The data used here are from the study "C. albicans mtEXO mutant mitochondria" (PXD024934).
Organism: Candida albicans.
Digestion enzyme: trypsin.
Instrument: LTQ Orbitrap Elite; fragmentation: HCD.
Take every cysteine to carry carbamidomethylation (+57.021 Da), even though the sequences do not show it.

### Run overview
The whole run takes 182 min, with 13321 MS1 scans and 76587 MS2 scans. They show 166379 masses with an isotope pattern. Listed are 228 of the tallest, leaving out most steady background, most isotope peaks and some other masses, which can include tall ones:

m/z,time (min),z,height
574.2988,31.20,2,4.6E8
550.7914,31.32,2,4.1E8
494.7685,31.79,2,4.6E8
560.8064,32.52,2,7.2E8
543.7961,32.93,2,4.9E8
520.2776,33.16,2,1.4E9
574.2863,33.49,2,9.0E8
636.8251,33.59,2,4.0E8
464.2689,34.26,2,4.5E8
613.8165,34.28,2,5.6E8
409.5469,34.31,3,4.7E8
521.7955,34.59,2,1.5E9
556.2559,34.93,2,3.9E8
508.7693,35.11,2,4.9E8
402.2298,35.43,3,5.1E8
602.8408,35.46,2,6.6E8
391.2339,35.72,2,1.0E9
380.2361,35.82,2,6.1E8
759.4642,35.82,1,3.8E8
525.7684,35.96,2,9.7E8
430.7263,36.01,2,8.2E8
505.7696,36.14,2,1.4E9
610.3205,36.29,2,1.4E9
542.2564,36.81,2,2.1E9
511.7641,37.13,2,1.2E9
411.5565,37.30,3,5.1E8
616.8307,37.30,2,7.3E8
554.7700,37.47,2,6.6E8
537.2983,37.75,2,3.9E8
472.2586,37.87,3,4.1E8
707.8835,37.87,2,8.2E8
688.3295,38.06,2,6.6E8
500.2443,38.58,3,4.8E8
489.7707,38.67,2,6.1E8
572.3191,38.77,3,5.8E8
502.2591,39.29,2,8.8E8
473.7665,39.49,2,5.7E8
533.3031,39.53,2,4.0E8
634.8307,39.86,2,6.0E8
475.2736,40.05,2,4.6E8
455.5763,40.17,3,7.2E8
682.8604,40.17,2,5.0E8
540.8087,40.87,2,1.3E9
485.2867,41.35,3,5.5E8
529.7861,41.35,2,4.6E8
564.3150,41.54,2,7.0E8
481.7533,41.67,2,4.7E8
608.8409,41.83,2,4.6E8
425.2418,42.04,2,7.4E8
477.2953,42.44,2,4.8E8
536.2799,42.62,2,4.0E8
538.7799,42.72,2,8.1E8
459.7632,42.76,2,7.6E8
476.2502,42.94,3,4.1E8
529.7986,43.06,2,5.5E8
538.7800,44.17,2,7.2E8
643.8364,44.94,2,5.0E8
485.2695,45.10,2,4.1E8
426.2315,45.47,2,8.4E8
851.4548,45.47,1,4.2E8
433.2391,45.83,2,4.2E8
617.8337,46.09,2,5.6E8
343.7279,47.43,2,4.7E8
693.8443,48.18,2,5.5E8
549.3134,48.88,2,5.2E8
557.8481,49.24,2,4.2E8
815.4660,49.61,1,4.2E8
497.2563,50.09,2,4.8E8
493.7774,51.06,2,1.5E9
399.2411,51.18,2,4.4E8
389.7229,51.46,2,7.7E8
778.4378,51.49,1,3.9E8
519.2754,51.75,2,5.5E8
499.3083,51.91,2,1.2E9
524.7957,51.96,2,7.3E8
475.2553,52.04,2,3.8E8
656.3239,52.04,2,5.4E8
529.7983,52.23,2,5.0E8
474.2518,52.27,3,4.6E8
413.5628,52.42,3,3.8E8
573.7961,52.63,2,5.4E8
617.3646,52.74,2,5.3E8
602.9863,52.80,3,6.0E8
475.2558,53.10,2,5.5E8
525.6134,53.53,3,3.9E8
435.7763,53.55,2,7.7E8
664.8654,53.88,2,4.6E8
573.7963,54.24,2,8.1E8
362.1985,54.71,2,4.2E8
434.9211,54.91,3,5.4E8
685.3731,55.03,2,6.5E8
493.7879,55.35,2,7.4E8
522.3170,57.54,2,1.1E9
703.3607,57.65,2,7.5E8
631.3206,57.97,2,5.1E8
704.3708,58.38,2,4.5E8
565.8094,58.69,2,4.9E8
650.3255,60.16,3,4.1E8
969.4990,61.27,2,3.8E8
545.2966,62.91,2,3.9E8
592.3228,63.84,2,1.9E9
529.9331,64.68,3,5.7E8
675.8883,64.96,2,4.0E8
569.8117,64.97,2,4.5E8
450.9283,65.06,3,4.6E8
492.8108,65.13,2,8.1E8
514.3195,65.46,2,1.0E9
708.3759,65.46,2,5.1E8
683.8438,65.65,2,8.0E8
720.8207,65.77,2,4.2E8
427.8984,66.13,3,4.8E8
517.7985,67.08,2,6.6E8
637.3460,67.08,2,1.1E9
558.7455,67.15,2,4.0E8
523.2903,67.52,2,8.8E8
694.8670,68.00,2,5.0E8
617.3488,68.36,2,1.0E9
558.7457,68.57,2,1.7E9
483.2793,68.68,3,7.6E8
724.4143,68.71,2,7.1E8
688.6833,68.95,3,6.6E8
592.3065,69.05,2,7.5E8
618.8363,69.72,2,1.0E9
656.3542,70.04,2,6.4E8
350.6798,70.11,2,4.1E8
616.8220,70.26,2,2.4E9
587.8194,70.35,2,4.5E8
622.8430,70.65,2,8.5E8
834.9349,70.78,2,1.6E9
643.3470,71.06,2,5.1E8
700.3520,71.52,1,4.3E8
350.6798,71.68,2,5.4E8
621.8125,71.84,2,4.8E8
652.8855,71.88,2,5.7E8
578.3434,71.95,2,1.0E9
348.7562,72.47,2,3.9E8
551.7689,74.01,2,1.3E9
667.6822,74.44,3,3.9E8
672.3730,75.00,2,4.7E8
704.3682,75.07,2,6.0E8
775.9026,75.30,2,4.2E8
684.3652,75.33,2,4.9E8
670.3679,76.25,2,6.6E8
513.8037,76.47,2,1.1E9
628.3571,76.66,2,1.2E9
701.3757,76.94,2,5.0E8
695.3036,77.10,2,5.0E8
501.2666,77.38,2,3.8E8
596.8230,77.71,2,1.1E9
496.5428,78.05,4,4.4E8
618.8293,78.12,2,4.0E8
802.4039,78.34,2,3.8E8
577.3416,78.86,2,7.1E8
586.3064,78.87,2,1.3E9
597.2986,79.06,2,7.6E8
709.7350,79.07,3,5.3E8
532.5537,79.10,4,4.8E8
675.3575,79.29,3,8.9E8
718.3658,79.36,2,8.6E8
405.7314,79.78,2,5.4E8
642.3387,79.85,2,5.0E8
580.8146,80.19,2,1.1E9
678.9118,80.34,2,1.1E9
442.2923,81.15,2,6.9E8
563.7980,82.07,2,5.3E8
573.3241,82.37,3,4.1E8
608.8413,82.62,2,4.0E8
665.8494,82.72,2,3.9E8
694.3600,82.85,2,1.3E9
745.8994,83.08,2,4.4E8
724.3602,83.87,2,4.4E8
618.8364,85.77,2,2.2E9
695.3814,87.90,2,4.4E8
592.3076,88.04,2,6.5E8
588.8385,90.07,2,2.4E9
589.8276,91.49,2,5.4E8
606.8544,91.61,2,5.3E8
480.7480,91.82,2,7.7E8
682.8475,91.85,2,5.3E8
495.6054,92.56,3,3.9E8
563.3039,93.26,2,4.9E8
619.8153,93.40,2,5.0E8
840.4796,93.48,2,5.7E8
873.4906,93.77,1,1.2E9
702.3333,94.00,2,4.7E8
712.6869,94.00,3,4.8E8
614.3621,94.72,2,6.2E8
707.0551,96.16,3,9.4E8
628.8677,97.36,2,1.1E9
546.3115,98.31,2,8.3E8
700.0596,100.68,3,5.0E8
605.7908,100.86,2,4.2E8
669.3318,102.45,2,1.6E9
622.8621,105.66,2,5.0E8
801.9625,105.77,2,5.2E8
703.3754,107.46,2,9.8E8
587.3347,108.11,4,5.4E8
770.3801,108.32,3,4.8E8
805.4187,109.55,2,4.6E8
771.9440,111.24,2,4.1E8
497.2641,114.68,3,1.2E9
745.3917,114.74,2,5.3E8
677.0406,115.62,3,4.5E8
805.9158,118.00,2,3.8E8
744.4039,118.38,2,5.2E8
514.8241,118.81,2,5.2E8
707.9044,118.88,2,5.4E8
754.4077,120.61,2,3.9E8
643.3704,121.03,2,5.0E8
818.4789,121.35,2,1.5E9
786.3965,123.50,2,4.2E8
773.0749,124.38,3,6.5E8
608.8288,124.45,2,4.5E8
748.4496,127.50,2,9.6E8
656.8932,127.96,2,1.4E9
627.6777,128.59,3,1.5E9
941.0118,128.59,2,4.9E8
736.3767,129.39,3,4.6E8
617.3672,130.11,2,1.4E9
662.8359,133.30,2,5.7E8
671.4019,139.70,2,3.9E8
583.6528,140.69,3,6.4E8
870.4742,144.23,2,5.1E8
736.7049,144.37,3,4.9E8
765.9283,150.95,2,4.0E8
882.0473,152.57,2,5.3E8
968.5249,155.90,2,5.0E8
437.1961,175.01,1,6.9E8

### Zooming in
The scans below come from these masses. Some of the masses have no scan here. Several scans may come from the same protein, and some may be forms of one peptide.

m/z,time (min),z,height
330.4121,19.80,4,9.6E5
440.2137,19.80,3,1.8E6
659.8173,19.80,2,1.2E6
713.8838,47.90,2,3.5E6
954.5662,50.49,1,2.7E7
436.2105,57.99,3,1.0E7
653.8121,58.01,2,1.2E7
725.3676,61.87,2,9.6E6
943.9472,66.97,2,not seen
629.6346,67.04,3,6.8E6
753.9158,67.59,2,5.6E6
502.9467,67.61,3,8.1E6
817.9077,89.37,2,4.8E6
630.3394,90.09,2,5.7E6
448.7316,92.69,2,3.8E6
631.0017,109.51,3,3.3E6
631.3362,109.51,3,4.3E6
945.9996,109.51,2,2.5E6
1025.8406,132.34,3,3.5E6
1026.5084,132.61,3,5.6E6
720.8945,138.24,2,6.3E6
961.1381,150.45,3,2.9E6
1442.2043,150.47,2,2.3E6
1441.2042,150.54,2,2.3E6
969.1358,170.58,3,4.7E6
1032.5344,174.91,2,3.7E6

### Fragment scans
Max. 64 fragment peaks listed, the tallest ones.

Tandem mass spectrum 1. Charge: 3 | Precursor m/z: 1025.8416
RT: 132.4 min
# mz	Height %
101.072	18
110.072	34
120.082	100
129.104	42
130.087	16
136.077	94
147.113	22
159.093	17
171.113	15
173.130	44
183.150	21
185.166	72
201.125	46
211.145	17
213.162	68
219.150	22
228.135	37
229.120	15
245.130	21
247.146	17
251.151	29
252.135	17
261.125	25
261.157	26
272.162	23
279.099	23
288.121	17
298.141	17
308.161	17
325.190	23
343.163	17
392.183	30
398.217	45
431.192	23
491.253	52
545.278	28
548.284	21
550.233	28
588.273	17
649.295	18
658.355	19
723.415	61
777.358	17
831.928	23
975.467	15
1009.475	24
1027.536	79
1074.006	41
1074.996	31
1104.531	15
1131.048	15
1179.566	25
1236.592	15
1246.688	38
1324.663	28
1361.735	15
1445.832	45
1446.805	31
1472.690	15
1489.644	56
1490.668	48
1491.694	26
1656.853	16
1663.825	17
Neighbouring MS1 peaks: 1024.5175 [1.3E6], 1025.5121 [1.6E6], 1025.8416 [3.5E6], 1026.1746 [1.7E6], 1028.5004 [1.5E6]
Call: VIYDINPLPTAQFLPDDHFTQVCENK with an M+1 precursor
Reliability: leaning
Lower-ranked matches: VIYDIN(deam)PLPTAQFLPDDHFTQVCENK (doubtful)
Labelled peaks under the best match: immonium Q at 101.07; immonium H at 110.07; immonium F at 120.08; y1-H2O at 129.10; y1-NH3 at 130.09; immonium Y at 136.08; y1 at 147.11; a2 at 185.17; b2 at 213.16; y2 at 261.16; INP internal at 325.19; DIN internal at 343.16; IYD internal at 392.18; y7-NH3 2+ at 431.19; b4 at 491.25; PTAQF internal at 545.28; y4 at 550.23; y5 at 649.30; PTAQFL internal at 658.36; y6 at 777.36; y18 2+ at 1074.01; y12 at 1489.64

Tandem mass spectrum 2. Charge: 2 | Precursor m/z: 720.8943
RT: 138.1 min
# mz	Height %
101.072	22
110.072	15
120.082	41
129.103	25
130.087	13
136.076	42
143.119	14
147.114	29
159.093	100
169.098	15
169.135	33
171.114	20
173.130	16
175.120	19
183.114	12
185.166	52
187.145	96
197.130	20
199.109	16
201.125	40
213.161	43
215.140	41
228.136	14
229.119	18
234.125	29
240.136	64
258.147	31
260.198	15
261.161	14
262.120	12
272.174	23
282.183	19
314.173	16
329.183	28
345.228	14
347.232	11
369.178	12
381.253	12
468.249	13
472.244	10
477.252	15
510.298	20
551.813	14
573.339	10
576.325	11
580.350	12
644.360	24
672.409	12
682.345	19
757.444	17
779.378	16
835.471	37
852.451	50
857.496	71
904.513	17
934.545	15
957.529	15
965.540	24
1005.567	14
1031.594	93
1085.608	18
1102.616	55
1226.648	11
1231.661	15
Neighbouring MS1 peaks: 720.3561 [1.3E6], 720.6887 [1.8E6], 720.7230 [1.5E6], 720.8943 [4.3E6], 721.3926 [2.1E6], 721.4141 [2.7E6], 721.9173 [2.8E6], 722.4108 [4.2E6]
Call: TLNFLGLGDYSLK
Reliability: confident
Labelled peaks: immonium F at 120.08; y1-H2O at 129.10; y1-NH3 at 130.09; immonium Y at 136.08; y1 at 147.11; a2 at 187.15; b2-H2O at 197.13; b2 at 215.14; GLG internal at 228.14; y2 at 260.20; b3 at 329.18; y3 at 347.23; y4 at 510.30; y6 at 682.35; y8 at 852.45; y9 at 965.54; y11 at 1226.65

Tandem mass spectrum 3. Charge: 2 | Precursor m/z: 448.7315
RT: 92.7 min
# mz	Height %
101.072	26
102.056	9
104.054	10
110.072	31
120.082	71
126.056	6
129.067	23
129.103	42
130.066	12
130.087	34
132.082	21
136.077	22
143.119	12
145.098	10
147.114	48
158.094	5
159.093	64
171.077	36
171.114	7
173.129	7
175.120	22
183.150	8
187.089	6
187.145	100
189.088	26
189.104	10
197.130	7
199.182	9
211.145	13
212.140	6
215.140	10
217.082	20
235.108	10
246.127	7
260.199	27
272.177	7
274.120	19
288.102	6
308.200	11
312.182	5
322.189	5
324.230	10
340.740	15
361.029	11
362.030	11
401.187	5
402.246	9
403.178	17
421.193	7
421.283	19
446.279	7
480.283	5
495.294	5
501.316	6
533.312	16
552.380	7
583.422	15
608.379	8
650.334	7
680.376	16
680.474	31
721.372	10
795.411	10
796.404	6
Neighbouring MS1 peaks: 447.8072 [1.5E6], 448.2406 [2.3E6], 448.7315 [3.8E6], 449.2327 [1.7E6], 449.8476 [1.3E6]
Call: TDFSWLK
Reliability: confident
Labelled peaks: immonium F at 120.08; y1-H2O at 129.10; y1-NH3 at 130.09; y1 at 147.11; immonium W at 159.09; a2 at 189.09; b2 at 217.08; y2 at 260.20; FSW-H2O internal at 403.18; FSW internal at 421.19; y3 at 446.28; y4 at 533.31; y5 at 680.38; y6 at 795.41

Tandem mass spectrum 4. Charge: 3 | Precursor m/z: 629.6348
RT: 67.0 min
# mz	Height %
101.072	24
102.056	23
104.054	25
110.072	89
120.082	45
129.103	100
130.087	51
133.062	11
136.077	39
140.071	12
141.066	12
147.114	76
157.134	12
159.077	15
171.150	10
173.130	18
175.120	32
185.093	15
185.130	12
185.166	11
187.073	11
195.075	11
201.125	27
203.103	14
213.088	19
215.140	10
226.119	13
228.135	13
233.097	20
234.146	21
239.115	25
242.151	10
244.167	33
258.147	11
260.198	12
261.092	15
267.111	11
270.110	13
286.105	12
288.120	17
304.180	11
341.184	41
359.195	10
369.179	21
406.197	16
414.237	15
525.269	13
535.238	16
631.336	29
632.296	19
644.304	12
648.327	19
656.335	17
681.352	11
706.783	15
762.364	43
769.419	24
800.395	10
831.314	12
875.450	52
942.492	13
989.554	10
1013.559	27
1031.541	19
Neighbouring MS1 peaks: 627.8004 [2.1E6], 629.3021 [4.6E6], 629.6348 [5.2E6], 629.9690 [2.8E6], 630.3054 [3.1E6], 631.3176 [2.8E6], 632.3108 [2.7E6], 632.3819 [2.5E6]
Call: METHSMNIDTHDITIK with an M+1 precursor
Reliability: fairly confident
Labelled peaks: immonium E at 102.06; immonium M at 104.05; immonium H at 110.07; y1-H2O at 129.10; y1-NH3 at 130.09; y1 at 147.11; a2 at 233.10; y2 at 260.20; b2 at 261.09; y7 2+ at 414.24; b12 2+ at 706.78; b7 at 831.31; y8 at 942.49

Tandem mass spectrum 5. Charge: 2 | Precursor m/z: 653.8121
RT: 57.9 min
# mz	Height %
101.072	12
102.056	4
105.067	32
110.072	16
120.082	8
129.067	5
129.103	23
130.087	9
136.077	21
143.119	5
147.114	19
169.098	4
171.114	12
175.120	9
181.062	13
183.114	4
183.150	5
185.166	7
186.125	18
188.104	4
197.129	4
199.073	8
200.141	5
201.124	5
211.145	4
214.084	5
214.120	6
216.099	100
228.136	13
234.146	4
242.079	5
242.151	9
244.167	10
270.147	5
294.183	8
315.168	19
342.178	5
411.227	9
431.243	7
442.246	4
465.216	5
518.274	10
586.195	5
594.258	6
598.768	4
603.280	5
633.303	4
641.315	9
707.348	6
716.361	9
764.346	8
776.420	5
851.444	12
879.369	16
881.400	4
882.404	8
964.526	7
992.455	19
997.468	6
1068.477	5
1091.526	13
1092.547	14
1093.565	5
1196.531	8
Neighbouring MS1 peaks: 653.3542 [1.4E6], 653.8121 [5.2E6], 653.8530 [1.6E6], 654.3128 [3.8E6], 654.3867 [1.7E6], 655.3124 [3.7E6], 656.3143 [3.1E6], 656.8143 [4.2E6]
Call: SQVIDMDSHFK
Reliability: confident
Labelled peaks: immonium Q at 101.07; immonium H at 110.07; immonium F at 120.08; y1-H2O at 129.10; y1-NH3 at 130.09; y1 at 147.11; a2 at 188.10; b2-NH3 at 199.07; QV-CO internal at 200.14; b2 at 216.10; QV internal at 228.14; y2 at 294.18; b3 at 315.17; b4-NH3 at 411.23; y3 at 431.24; y4 at 518.27; y5 at 633.30; y6 at 764.35; y7 at 879.37; y8 at 992.46; y9 at 1091.53

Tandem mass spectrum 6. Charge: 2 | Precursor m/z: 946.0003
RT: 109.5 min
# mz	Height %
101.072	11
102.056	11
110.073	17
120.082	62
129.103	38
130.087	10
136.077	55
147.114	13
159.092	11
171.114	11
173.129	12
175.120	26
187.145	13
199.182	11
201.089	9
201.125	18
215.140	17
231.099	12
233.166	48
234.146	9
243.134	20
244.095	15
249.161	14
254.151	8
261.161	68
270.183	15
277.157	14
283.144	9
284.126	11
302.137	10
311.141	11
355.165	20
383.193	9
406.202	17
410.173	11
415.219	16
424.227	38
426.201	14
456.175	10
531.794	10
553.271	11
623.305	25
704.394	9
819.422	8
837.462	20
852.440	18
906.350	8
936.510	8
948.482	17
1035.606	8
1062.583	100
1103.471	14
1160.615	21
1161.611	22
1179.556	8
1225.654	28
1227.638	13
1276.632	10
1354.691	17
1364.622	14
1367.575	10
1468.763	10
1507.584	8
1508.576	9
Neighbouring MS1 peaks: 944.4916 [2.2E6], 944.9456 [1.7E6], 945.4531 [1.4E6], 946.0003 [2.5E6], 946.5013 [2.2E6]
Call: IFYLEYPITKPGMYR
Reliability: confident
Labelled peaks: immonium E at 102.06; immonium F at 120.08; immonium Y at 136.08; y1 at 175.12; IT-CO internal at 187.15; IT internal at 215.14; a2 at 233.17; LE internal at 243.13; YL-CO internal at 249.16; b2 at 261.16; YL internal at 277.16; FY-CO internal at 283.14; FY internal at 311.14; YLE internal at 406.20; b3 at 424.23; y9 2+ at 531.79; FYLE internal at 553.27; y5 at 623.31; y7 at 852.44; y9 at 1062.58; y10 at 1225.65; y11 at 1354.69

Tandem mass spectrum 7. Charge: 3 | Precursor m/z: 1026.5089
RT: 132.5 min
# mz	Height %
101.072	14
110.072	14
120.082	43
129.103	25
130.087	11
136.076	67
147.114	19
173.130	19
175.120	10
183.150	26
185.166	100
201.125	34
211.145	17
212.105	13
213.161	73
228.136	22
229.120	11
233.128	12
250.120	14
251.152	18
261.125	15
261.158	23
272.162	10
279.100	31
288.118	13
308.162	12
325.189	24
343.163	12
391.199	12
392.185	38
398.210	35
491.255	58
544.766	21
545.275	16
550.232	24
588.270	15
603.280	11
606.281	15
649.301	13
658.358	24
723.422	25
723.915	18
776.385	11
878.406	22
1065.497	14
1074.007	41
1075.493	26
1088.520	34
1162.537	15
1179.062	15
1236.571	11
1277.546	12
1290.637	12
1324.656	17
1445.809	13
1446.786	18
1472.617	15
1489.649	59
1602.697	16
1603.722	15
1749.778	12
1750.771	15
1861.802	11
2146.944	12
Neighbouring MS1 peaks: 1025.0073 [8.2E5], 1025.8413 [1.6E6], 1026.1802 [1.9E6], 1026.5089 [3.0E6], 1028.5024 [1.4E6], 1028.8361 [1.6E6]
Call: VIYDINPLPTAQFLPDDHFTQVCENK with an M+3 precursor
Reliability: leaning
Lower-ranked matches: VIYDIN(deam)PLPTAQFLPDDHFTQVCENK with an M+2 precursor (doubtful)
Labelled peaks under the best match: immonium Q at 101.07; immonium H at 110.07; immonium F at 120.08; y1-H2O at 129.10; y1-NH3 at 130.09; immonium Y at 136.08; y1 at 147.11; PL-CO internal at 183.15; a2 at 185.17; DI-CO internal at 201.13; PL internal at 211.15; NP internal at 212.11; b2 at 213.16; IN internal at 228.14; DI internal at 229.12; y2 at 261.16; YD internal at 279.10; INP internal at 325.19; DIN internal at 343.16; IYD internal at 392.19; b4 at 491.26; PTAQF internal at 545.28; y4 at 550.23; y5 at 649.30; PTAQFL internal at 658.36; y7 at 878.41; y18-NH3 2+ at 1065.50; y18 2+ at 1074.01; y9 at 1162.54; y20 2+ at 1179.06; y10 at 1277.55; y12-NH3 at 1472.62; y12 at 1489.65; y13 at 1602.70; y14 at 1749.78; y14 13C at 1750.77; y18 at 2146.94

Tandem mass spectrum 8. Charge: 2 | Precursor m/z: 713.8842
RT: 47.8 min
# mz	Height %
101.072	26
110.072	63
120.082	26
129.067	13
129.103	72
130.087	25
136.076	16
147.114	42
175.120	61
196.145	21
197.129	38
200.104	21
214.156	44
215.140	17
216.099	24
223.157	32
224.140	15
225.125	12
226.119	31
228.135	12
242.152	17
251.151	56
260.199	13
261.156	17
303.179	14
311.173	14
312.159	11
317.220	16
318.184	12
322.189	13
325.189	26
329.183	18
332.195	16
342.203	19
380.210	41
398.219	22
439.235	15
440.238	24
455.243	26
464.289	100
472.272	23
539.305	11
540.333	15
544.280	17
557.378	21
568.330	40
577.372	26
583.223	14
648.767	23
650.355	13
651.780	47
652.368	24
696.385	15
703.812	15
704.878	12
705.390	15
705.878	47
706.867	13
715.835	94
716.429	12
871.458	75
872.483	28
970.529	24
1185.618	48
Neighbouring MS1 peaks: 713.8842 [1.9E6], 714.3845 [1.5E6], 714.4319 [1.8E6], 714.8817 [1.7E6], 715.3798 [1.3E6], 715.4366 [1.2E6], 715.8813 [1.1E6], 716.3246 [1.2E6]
Call: QLSQVGFQVHQR
Reliability: confident
Labelled peaks: a1 at 101.07; immonium H at 110.07; immonium F at 120.08; y1 at 175.12; a2 at 214.16; b2-H2O at 224.14; b2-NH3 at 225.13; b2 at 242.15; y2 at 303.18; b3-H2O at 311.17; b3-NH3 at 312.16; b3 at 329.18; b4-H2O at 439.24; y3 at 440.24; y4 at 539.31; prec-H2O 2+ at 704.88; y7 at 871.46; y8 at 970.53; y10 at 1185.62

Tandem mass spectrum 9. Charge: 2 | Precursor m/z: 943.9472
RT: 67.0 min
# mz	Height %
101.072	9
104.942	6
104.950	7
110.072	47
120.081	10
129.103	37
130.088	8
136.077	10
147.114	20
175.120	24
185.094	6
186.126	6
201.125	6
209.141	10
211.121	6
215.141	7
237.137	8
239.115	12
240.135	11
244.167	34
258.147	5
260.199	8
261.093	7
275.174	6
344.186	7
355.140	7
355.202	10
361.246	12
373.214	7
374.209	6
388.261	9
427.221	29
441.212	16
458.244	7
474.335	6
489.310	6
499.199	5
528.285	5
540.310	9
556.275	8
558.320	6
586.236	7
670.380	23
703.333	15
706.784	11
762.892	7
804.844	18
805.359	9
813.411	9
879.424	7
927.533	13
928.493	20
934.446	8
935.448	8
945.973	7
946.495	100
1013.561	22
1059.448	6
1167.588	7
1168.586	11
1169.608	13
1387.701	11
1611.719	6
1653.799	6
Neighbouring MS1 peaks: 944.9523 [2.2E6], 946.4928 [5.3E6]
Call: METHSMNIDTHDITIK with an M+1 precursor
Reliability: confident
Labelled peaks: immonium H at 110.07; y1-H2O at 129.10; y1-NH3 at 130.09; y1 at 147.11; y2 at 260.20; b2 at 261.09; y3 at 361.25; y4 at 474.34; b4 at 499.20; y9 2+ at 528.29; b5 at 586.24; b12 2+ at 706.78; y13 2+ at 762.89; b14-H2O 2+ at 804.84; y14 2+ at 813.41; prec-H2O 2+ at 934.45; b9 at 1059.45; y10 at 1169.61; y12 at 1387.70

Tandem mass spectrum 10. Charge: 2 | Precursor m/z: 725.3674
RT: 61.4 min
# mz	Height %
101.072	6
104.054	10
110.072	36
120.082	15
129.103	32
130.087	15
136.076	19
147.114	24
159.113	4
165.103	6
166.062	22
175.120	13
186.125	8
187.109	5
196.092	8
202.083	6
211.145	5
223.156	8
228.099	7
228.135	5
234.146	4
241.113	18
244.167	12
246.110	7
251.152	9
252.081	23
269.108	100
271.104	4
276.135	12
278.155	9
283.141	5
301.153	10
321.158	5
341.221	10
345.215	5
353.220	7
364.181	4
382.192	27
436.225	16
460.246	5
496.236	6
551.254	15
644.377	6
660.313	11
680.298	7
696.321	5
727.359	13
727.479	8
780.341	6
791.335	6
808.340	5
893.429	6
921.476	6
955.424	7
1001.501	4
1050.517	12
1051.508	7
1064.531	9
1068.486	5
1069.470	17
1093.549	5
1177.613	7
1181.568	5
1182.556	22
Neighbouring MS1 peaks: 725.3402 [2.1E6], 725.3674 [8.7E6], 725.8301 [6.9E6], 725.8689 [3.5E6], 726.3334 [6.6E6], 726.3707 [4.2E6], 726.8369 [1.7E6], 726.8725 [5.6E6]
Call: VSNVENYAIDTPK
Reliability: confident
Labelled peaks: y1-H2O at 129.10; y1-NH3 at 130.09; immonium Y at 136.08; y1 at 147.11; a2 at 159.11; b2 at 187.11; y2 at 244.17; b3-H2O at 283.14; b3 at 301.15; y3 at 345.22; y4 at 460.25; y8 at 921.48; y9 at 1050.52

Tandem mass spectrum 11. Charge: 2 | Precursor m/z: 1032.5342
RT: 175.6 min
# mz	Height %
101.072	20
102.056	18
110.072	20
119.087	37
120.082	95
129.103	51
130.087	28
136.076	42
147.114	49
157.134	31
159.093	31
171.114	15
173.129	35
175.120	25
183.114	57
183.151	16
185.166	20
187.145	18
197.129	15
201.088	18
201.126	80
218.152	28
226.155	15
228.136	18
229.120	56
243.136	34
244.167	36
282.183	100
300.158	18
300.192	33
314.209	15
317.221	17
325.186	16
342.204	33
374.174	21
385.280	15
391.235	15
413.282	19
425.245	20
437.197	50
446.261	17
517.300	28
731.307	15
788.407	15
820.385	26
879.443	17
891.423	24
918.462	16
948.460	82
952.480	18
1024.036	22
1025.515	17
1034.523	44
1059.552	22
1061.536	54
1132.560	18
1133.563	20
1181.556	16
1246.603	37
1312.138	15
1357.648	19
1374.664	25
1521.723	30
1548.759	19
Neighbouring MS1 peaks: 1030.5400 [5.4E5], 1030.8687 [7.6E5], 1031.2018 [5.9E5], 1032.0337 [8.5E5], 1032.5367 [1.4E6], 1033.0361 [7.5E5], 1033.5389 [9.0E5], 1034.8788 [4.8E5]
Call: not identified
Several fragments fit a peptide of similar m/z: VTVIEFQNAIGAGMDAEVAK (2+, m/z 1032.03): y1 at 147.11; y2 at 218.15; b3 at 300.19; y3 at 317.22; y4 at 446.26; y5 at 517.30; y8 at 820.39; y9 at 891.42; y11 at 1061.54; y12 at 1132.56; y13 at 1246.60; y14 at 1374.66

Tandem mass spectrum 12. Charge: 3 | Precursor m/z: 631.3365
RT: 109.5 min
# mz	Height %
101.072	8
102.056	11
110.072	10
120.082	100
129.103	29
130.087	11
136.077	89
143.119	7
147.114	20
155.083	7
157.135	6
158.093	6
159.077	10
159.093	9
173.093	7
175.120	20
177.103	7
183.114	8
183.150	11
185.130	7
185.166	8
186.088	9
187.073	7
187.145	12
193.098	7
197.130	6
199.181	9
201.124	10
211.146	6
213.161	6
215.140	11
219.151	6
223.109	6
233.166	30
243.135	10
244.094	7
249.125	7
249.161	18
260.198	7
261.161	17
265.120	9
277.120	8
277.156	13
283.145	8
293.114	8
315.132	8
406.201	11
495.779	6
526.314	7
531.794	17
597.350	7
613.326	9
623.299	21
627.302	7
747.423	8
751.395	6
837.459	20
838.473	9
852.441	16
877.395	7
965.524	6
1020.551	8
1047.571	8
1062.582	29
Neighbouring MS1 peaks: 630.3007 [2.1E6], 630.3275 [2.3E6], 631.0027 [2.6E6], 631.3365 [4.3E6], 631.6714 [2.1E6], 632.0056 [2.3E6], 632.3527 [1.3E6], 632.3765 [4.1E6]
Call: IFYLEYPITKPGMYR with an M+1 precursor
Reliability: confident
Labelled peaks: immonium E at 102.06; immonium F at 120.08; immonium Y at 136.08; PG internal at 155.08; y1-NH3 at 158.09; y1 at 175.12; PI-CO internal at 183.15; IT-CO internal at 187.15; IT-H2O internal at 197.13; PI internal at 211.15; IT internal at 215.14; a2 at 233.17; LE internal at 243.14; YL-CO internal at 249.16; b2 at 261.16; EY-CO internal at 265.12; YL internal at 277.16; EY internal at 293.11; YLE internal at 406.20; y9 2+ at 531.79; y10 2+ at 613.33; y5 at 623.30; y6 at 751.40; y7 at 852.44; y8 at 965.52; y9 at 1062.58

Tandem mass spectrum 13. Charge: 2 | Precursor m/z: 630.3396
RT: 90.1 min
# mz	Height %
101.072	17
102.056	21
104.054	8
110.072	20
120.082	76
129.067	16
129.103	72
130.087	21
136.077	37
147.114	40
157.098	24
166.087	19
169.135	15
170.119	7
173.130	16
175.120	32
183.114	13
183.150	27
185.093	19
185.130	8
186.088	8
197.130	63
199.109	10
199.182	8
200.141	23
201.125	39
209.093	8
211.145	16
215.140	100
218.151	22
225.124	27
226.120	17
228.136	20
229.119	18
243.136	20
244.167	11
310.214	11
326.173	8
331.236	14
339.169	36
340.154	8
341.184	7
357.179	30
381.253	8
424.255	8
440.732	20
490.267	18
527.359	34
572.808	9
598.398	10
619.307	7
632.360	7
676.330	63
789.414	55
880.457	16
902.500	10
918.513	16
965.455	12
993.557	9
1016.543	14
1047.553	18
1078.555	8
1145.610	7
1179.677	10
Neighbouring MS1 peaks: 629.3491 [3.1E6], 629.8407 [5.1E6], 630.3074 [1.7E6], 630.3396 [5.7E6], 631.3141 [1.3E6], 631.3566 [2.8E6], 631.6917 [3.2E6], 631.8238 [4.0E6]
Call: ELNIIGESIDR with an M+1 precursor
Reliability: confident
Labelled peaks: a1 at 102.06; y1 at 175.12; a2 at 215.14; b2-H2O at 225.12; b2 at 243.14; b3-H2O at 339.17; b3-NH3 at 340.15; b3 at 357.18; y4 at 490.27; y5 at 619.31; y6 at 676.33; y7 at 789.41; y8 at 902.50; y9 at 1016.54

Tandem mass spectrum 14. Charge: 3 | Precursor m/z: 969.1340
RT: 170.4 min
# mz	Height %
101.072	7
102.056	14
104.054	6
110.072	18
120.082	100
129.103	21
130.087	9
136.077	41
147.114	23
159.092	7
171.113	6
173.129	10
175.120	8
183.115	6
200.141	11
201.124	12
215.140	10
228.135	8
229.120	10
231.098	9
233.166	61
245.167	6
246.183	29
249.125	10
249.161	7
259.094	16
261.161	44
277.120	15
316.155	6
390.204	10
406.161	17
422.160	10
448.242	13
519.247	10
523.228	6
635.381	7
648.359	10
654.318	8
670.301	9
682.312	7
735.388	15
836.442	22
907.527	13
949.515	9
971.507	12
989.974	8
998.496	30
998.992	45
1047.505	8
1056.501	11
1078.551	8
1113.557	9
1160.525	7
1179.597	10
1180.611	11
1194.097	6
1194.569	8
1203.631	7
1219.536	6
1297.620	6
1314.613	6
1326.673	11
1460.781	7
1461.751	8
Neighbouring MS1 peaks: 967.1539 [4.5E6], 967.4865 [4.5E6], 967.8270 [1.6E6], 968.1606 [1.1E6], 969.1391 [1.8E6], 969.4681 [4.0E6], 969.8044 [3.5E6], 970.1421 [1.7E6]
Call: IFEEYLDPSSHNFFTEITSSISDVK
Reliability: confident
Labelled peaks: immonium E at 102.06; immonium H at 110.07; immonium F at 120.08; y1-H2O at 129.10; y1-NH3 at 130.09; immonium Y at 136.08; y1 at 147.11; SI-CO internal at 173.13; SI-H2O internal at 183.12; SI internal at 201.12; IT internal at 215.14; LD internal at 229.12; TE internal at 231.10; a2 at 233.17; y2 at 246.18; FT internal at 249.13; EE internal at 259.09; b2 at 261.16; FE internal at 277.12; b3 at 390.20; FEE internal at 406.16; EEY internal at 422.16; y4 at 448.24; b4 at 519.25; PSSHN internal at 523.23; y6 at 648.36; a5 at 654.32; PSSHNF internal at 670.30; b5 at 682.31; y7 at 735.39; y8 at 836.44; y9 at 949.52; y18-NH3 2+ at 989.97; y18 2+ at 998.50; y18 2+ 13C at 998.99; y19-NH3 2+ at 1047.51; y10 at 1078.55; y21 2+ at 1194.10; y23-NH3 2+ at 1314.61; y12 at 1326.67

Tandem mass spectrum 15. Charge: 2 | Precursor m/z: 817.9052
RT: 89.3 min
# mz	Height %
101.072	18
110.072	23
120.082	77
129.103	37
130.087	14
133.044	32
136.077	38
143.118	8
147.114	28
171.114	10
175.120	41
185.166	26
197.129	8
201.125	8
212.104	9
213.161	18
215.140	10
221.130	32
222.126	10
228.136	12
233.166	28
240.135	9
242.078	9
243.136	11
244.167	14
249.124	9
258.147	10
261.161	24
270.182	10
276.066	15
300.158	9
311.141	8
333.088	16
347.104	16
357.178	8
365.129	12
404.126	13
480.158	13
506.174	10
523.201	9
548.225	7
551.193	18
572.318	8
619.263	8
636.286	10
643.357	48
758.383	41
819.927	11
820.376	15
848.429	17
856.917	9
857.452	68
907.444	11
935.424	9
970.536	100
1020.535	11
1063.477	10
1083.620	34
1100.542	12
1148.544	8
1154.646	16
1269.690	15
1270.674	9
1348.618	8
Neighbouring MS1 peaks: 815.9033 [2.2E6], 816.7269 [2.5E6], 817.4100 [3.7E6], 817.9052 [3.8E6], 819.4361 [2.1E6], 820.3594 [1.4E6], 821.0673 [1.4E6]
Call: FGCDAIIVDANSPVR with an M+1 precursor
Reliability: confident
Labelled peaks: immonium F at 120.08; immonium C(cam) at 133.04; y1 at 175.12; IV-CO internal at 185.17; PV internal at 197.13; IV internal at 213.16; CD internal at 276.07; DAI internal at 300.16; GCD internal at 333.09; CDA internal at 347.10; b3 at 365.13; GCDA internal at 404.13; b4 at 480.16; a5 at 523.20; b5 at 551.19; y5 at 572.32; y6 at 643.36; y7 at 758.38; y8 at 857.45; y9 at 970.54; y10 at 1083.62; y12 at 1269.69

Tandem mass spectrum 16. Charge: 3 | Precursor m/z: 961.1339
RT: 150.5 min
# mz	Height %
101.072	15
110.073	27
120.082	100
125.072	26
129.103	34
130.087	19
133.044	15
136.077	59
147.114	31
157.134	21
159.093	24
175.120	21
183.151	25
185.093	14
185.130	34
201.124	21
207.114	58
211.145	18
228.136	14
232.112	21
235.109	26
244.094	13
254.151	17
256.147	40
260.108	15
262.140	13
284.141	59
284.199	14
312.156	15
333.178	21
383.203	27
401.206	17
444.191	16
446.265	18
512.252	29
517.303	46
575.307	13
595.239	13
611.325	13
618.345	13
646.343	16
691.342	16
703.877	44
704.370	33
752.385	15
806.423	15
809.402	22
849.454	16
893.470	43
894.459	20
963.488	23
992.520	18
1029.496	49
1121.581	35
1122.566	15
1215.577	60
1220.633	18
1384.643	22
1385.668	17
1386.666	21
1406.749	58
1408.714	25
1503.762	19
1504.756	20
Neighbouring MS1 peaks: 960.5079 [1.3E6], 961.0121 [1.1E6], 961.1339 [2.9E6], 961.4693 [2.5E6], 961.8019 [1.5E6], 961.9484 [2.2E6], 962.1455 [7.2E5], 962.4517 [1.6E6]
Call: CVTTLEDDSFPLPWVEVSSTTPSSVK
Reliability: fairly confident
Labelled peaks: immonium F at 120.08; y1-H2O at 129.10; y1-NH3 at 130.09; a1 at 133.04; y1 at 147.11; immonium W at 159.09; a2 at 232.11; b2 at 260.11; b4-H2O at 444.19; PWVE internal at 512.25; y5 at 517.30; y6 at 618.35; y14 2+ at 752.39; y8 at 806.42; y9 at 893.47; y10 at 992.52; y11 at 1121.58; y12 at 1220.63; y14 at 1503.76; y14 13C at 1504.76
Probably mixed in: SFSDTGIWGYYAEIADK (2+, m/z 961.95): b2 at 235.11; y2 at 262.14; y3 at 333.18; y5 at 575.31; b6 at 595.24; y6 at 646.34; y7 at 809.40; y12 at 1385.67

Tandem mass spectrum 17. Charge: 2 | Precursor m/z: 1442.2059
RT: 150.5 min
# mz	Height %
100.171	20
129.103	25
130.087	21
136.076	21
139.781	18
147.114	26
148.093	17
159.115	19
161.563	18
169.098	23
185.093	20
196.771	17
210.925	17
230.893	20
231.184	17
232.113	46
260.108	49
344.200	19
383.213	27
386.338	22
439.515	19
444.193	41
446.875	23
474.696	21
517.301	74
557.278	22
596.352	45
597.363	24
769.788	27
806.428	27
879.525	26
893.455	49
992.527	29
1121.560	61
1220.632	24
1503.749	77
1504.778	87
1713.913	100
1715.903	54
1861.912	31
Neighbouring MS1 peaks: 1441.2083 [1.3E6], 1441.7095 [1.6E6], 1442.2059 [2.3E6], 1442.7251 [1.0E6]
Call: CVTTLEDDSFPLPWVEVSSTTPSSVK with an M+2 precursor
Reliability: fairly confident
Labelled peaks: y1-H2O at 129.10; y1-NH3 at 130.09; y1 at 147.11; PS internal at 185.09; a2 at 232.11; b2 at 260.11; b4-H2O at 444.19; y5 at 517.30; b5-H2O at 557.28; y8 at 806.43; y9 at 893.46; y10 at 992.53; y11 at 1121.56; y12 at 1220.63; y14 at 1503.75; y16 at 1713.91

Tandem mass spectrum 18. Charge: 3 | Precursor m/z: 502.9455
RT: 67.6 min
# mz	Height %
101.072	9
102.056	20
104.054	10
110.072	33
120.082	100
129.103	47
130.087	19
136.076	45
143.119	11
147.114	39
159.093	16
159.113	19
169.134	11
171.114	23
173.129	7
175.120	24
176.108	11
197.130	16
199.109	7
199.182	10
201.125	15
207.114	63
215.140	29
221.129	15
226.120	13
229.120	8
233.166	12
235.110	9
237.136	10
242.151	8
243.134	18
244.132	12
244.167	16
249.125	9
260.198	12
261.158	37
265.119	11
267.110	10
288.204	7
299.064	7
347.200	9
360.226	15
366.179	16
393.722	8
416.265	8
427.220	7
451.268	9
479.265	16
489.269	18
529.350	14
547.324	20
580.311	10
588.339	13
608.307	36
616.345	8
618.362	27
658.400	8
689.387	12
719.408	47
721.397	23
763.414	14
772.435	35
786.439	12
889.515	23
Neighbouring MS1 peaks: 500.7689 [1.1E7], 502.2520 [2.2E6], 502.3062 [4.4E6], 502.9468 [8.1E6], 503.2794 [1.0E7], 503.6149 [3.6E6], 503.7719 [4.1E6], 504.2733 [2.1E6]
Call: LEVHEIPTVEVNK
Reliability: confident
Labelled peaks: immonium E at 102.06; immonium H at 110.07; y1-H2O at 129.10; y1-NH3 at 130.09; y1 at 147.11; a2 at 215.14; b2 at 243.13; y2-NH3 at 244.13; y2 at 261.16; y3 at 360.23; EVH internal at 366.18; y7 2+ at 393.72; PTVE internal at 427.22; a4 at 451.27; b4 at 479.27; y4 at 489.27; a5 at 580.31; y5 at 588.34; b5 at 608.31; y6 at 689.39; b6 at 721.40; y7 at 786.44
Probably mixed in: IGITASALTR (2+, m/z 501.80): b2 at 171.11; y1 at 175.12; y5 at 547.32; y6 at 618.36; y7 at 719.41; y9 at 889.52

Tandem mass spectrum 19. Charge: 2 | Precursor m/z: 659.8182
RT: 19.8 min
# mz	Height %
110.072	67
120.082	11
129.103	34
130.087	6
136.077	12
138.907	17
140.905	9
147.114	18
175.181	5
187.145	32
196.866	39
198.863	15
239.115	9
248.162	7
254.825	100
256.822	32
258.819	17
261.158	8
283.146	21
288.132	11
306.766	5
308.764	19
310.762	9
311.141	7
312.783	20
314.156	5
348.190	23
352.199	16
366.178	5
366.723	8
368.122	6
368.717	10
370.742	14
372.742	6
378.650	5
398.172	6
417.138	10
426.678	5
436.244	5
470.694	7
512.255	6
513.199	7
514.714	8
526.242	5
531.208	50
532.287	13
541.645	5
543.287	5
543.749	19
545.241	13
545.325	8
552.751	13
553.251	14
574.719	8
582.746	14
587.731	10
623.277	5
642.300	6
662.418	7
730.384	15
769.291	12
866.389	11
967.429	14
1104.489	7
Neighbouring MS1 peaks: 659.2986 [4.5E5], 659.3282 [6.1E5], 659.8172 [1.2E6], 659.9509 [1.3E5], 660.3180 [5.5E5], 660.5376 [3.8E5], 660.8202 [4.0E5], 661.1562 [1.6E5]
Call: TIHTCYGHTTK
Reliability: confident
Labelled peaks: immonium H at 110.07; y1-H2O at 129.10; y1-NH3 at 130.09; immonium Y at 136.08; y1 at 147.11; a2 at 187.15; y2 at 248.16; b3 at 352.20; y5 at 543.29; y9-H2O 2+ at 543.75; y9 2+ at 552.75; y9 2+ 13C at 553.25; y7 at 866.39; y8 at 967.43; y9 at 1104.49

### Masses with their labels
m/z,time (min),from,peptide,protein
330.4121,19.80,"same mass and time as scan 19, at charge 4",TIHTCYGHTTK,POM152
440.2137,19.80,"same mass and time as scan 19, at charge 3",TIHTCYGHTTK,POM152
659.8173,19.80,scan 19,TIHTCYGHTTK,POM152
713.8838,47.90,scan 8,QLSQVGFQVHQR,POM152
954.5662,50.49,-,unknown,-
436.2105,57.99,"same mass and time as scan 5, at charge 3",SQVIDMDSHFK,POM152
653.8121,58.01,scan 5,SQVIDMDSHFK,POM152
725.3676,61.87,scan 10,VSNVENYAIDTPK,POM152
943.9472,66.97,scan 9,METHSMNIDTHDITIK with an M+1 precursor,POM152
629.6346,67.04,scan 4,METHSMNIDTHDITIK with an M+1 precursor,POM152
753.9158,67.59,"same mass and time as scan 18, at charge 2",LEVHEIPTVEVNK,POM152
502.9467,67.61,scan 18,LEVHEIPTVEVNK,POM152
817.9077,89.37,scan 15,FGCDAIIVDANSPVR with an M+1 precursor,POM152
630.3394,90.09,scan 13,ELNIIGESIDR with an M+1 precursor,POM152
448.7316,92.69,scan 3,TDFSWLK,POM152
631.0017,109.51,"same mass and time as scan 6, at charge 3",IFYLEYPITKPGMYR,POM152
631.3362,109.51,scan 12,IFYLEYPITKPGMYR with an M+1 precursor,POM152
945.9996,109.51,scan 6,IFYLEYPITKPGMYR,POM152
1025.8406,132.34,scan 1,VIYDINPLPTAQFLPDDHFTQVCENK with an M+1 precursor (uncertain),POM152
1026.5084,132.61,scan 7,VIYDINPLPTAQFLPDDHFTQVCENK with an M+3 precursor (uncertain),POM152
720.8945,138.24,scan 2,TLNFLGLGDYSLK,POM152
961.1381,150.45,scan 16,CVTTLEDDSFPLPWVEVSSTTPSSVK,POM152
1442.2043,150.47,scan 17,CVTTLEDDSFPLPWVEVSSTTPSSVK with an M+2 precursor,POM152
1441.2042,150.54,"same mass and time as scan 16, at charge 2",CVTTLEDDSFPLPWVEVSSTTPSSVK,POM152
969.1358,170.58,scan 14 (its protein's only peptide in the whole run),IFEEYLDPSSHNFFTEITSSISDVK,CDC55 (rests on one peptide)
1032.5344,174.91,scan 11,unknown,-

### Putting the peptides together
- Scans 1, 2, 3, 4, 5, 6, 7, 8, 9, 10, 12, 13, 15, 16, 17, 18 and 19: 13 peptides of Pom152p (POM152, A0A1D8PG44). These scans cover residues 142-163, 256-270, 313-338, 366-372, 646-668, 700-712, 730-744, 905-920, 956-981, 1032-1044 and 1159-1171 of its 1261 residues.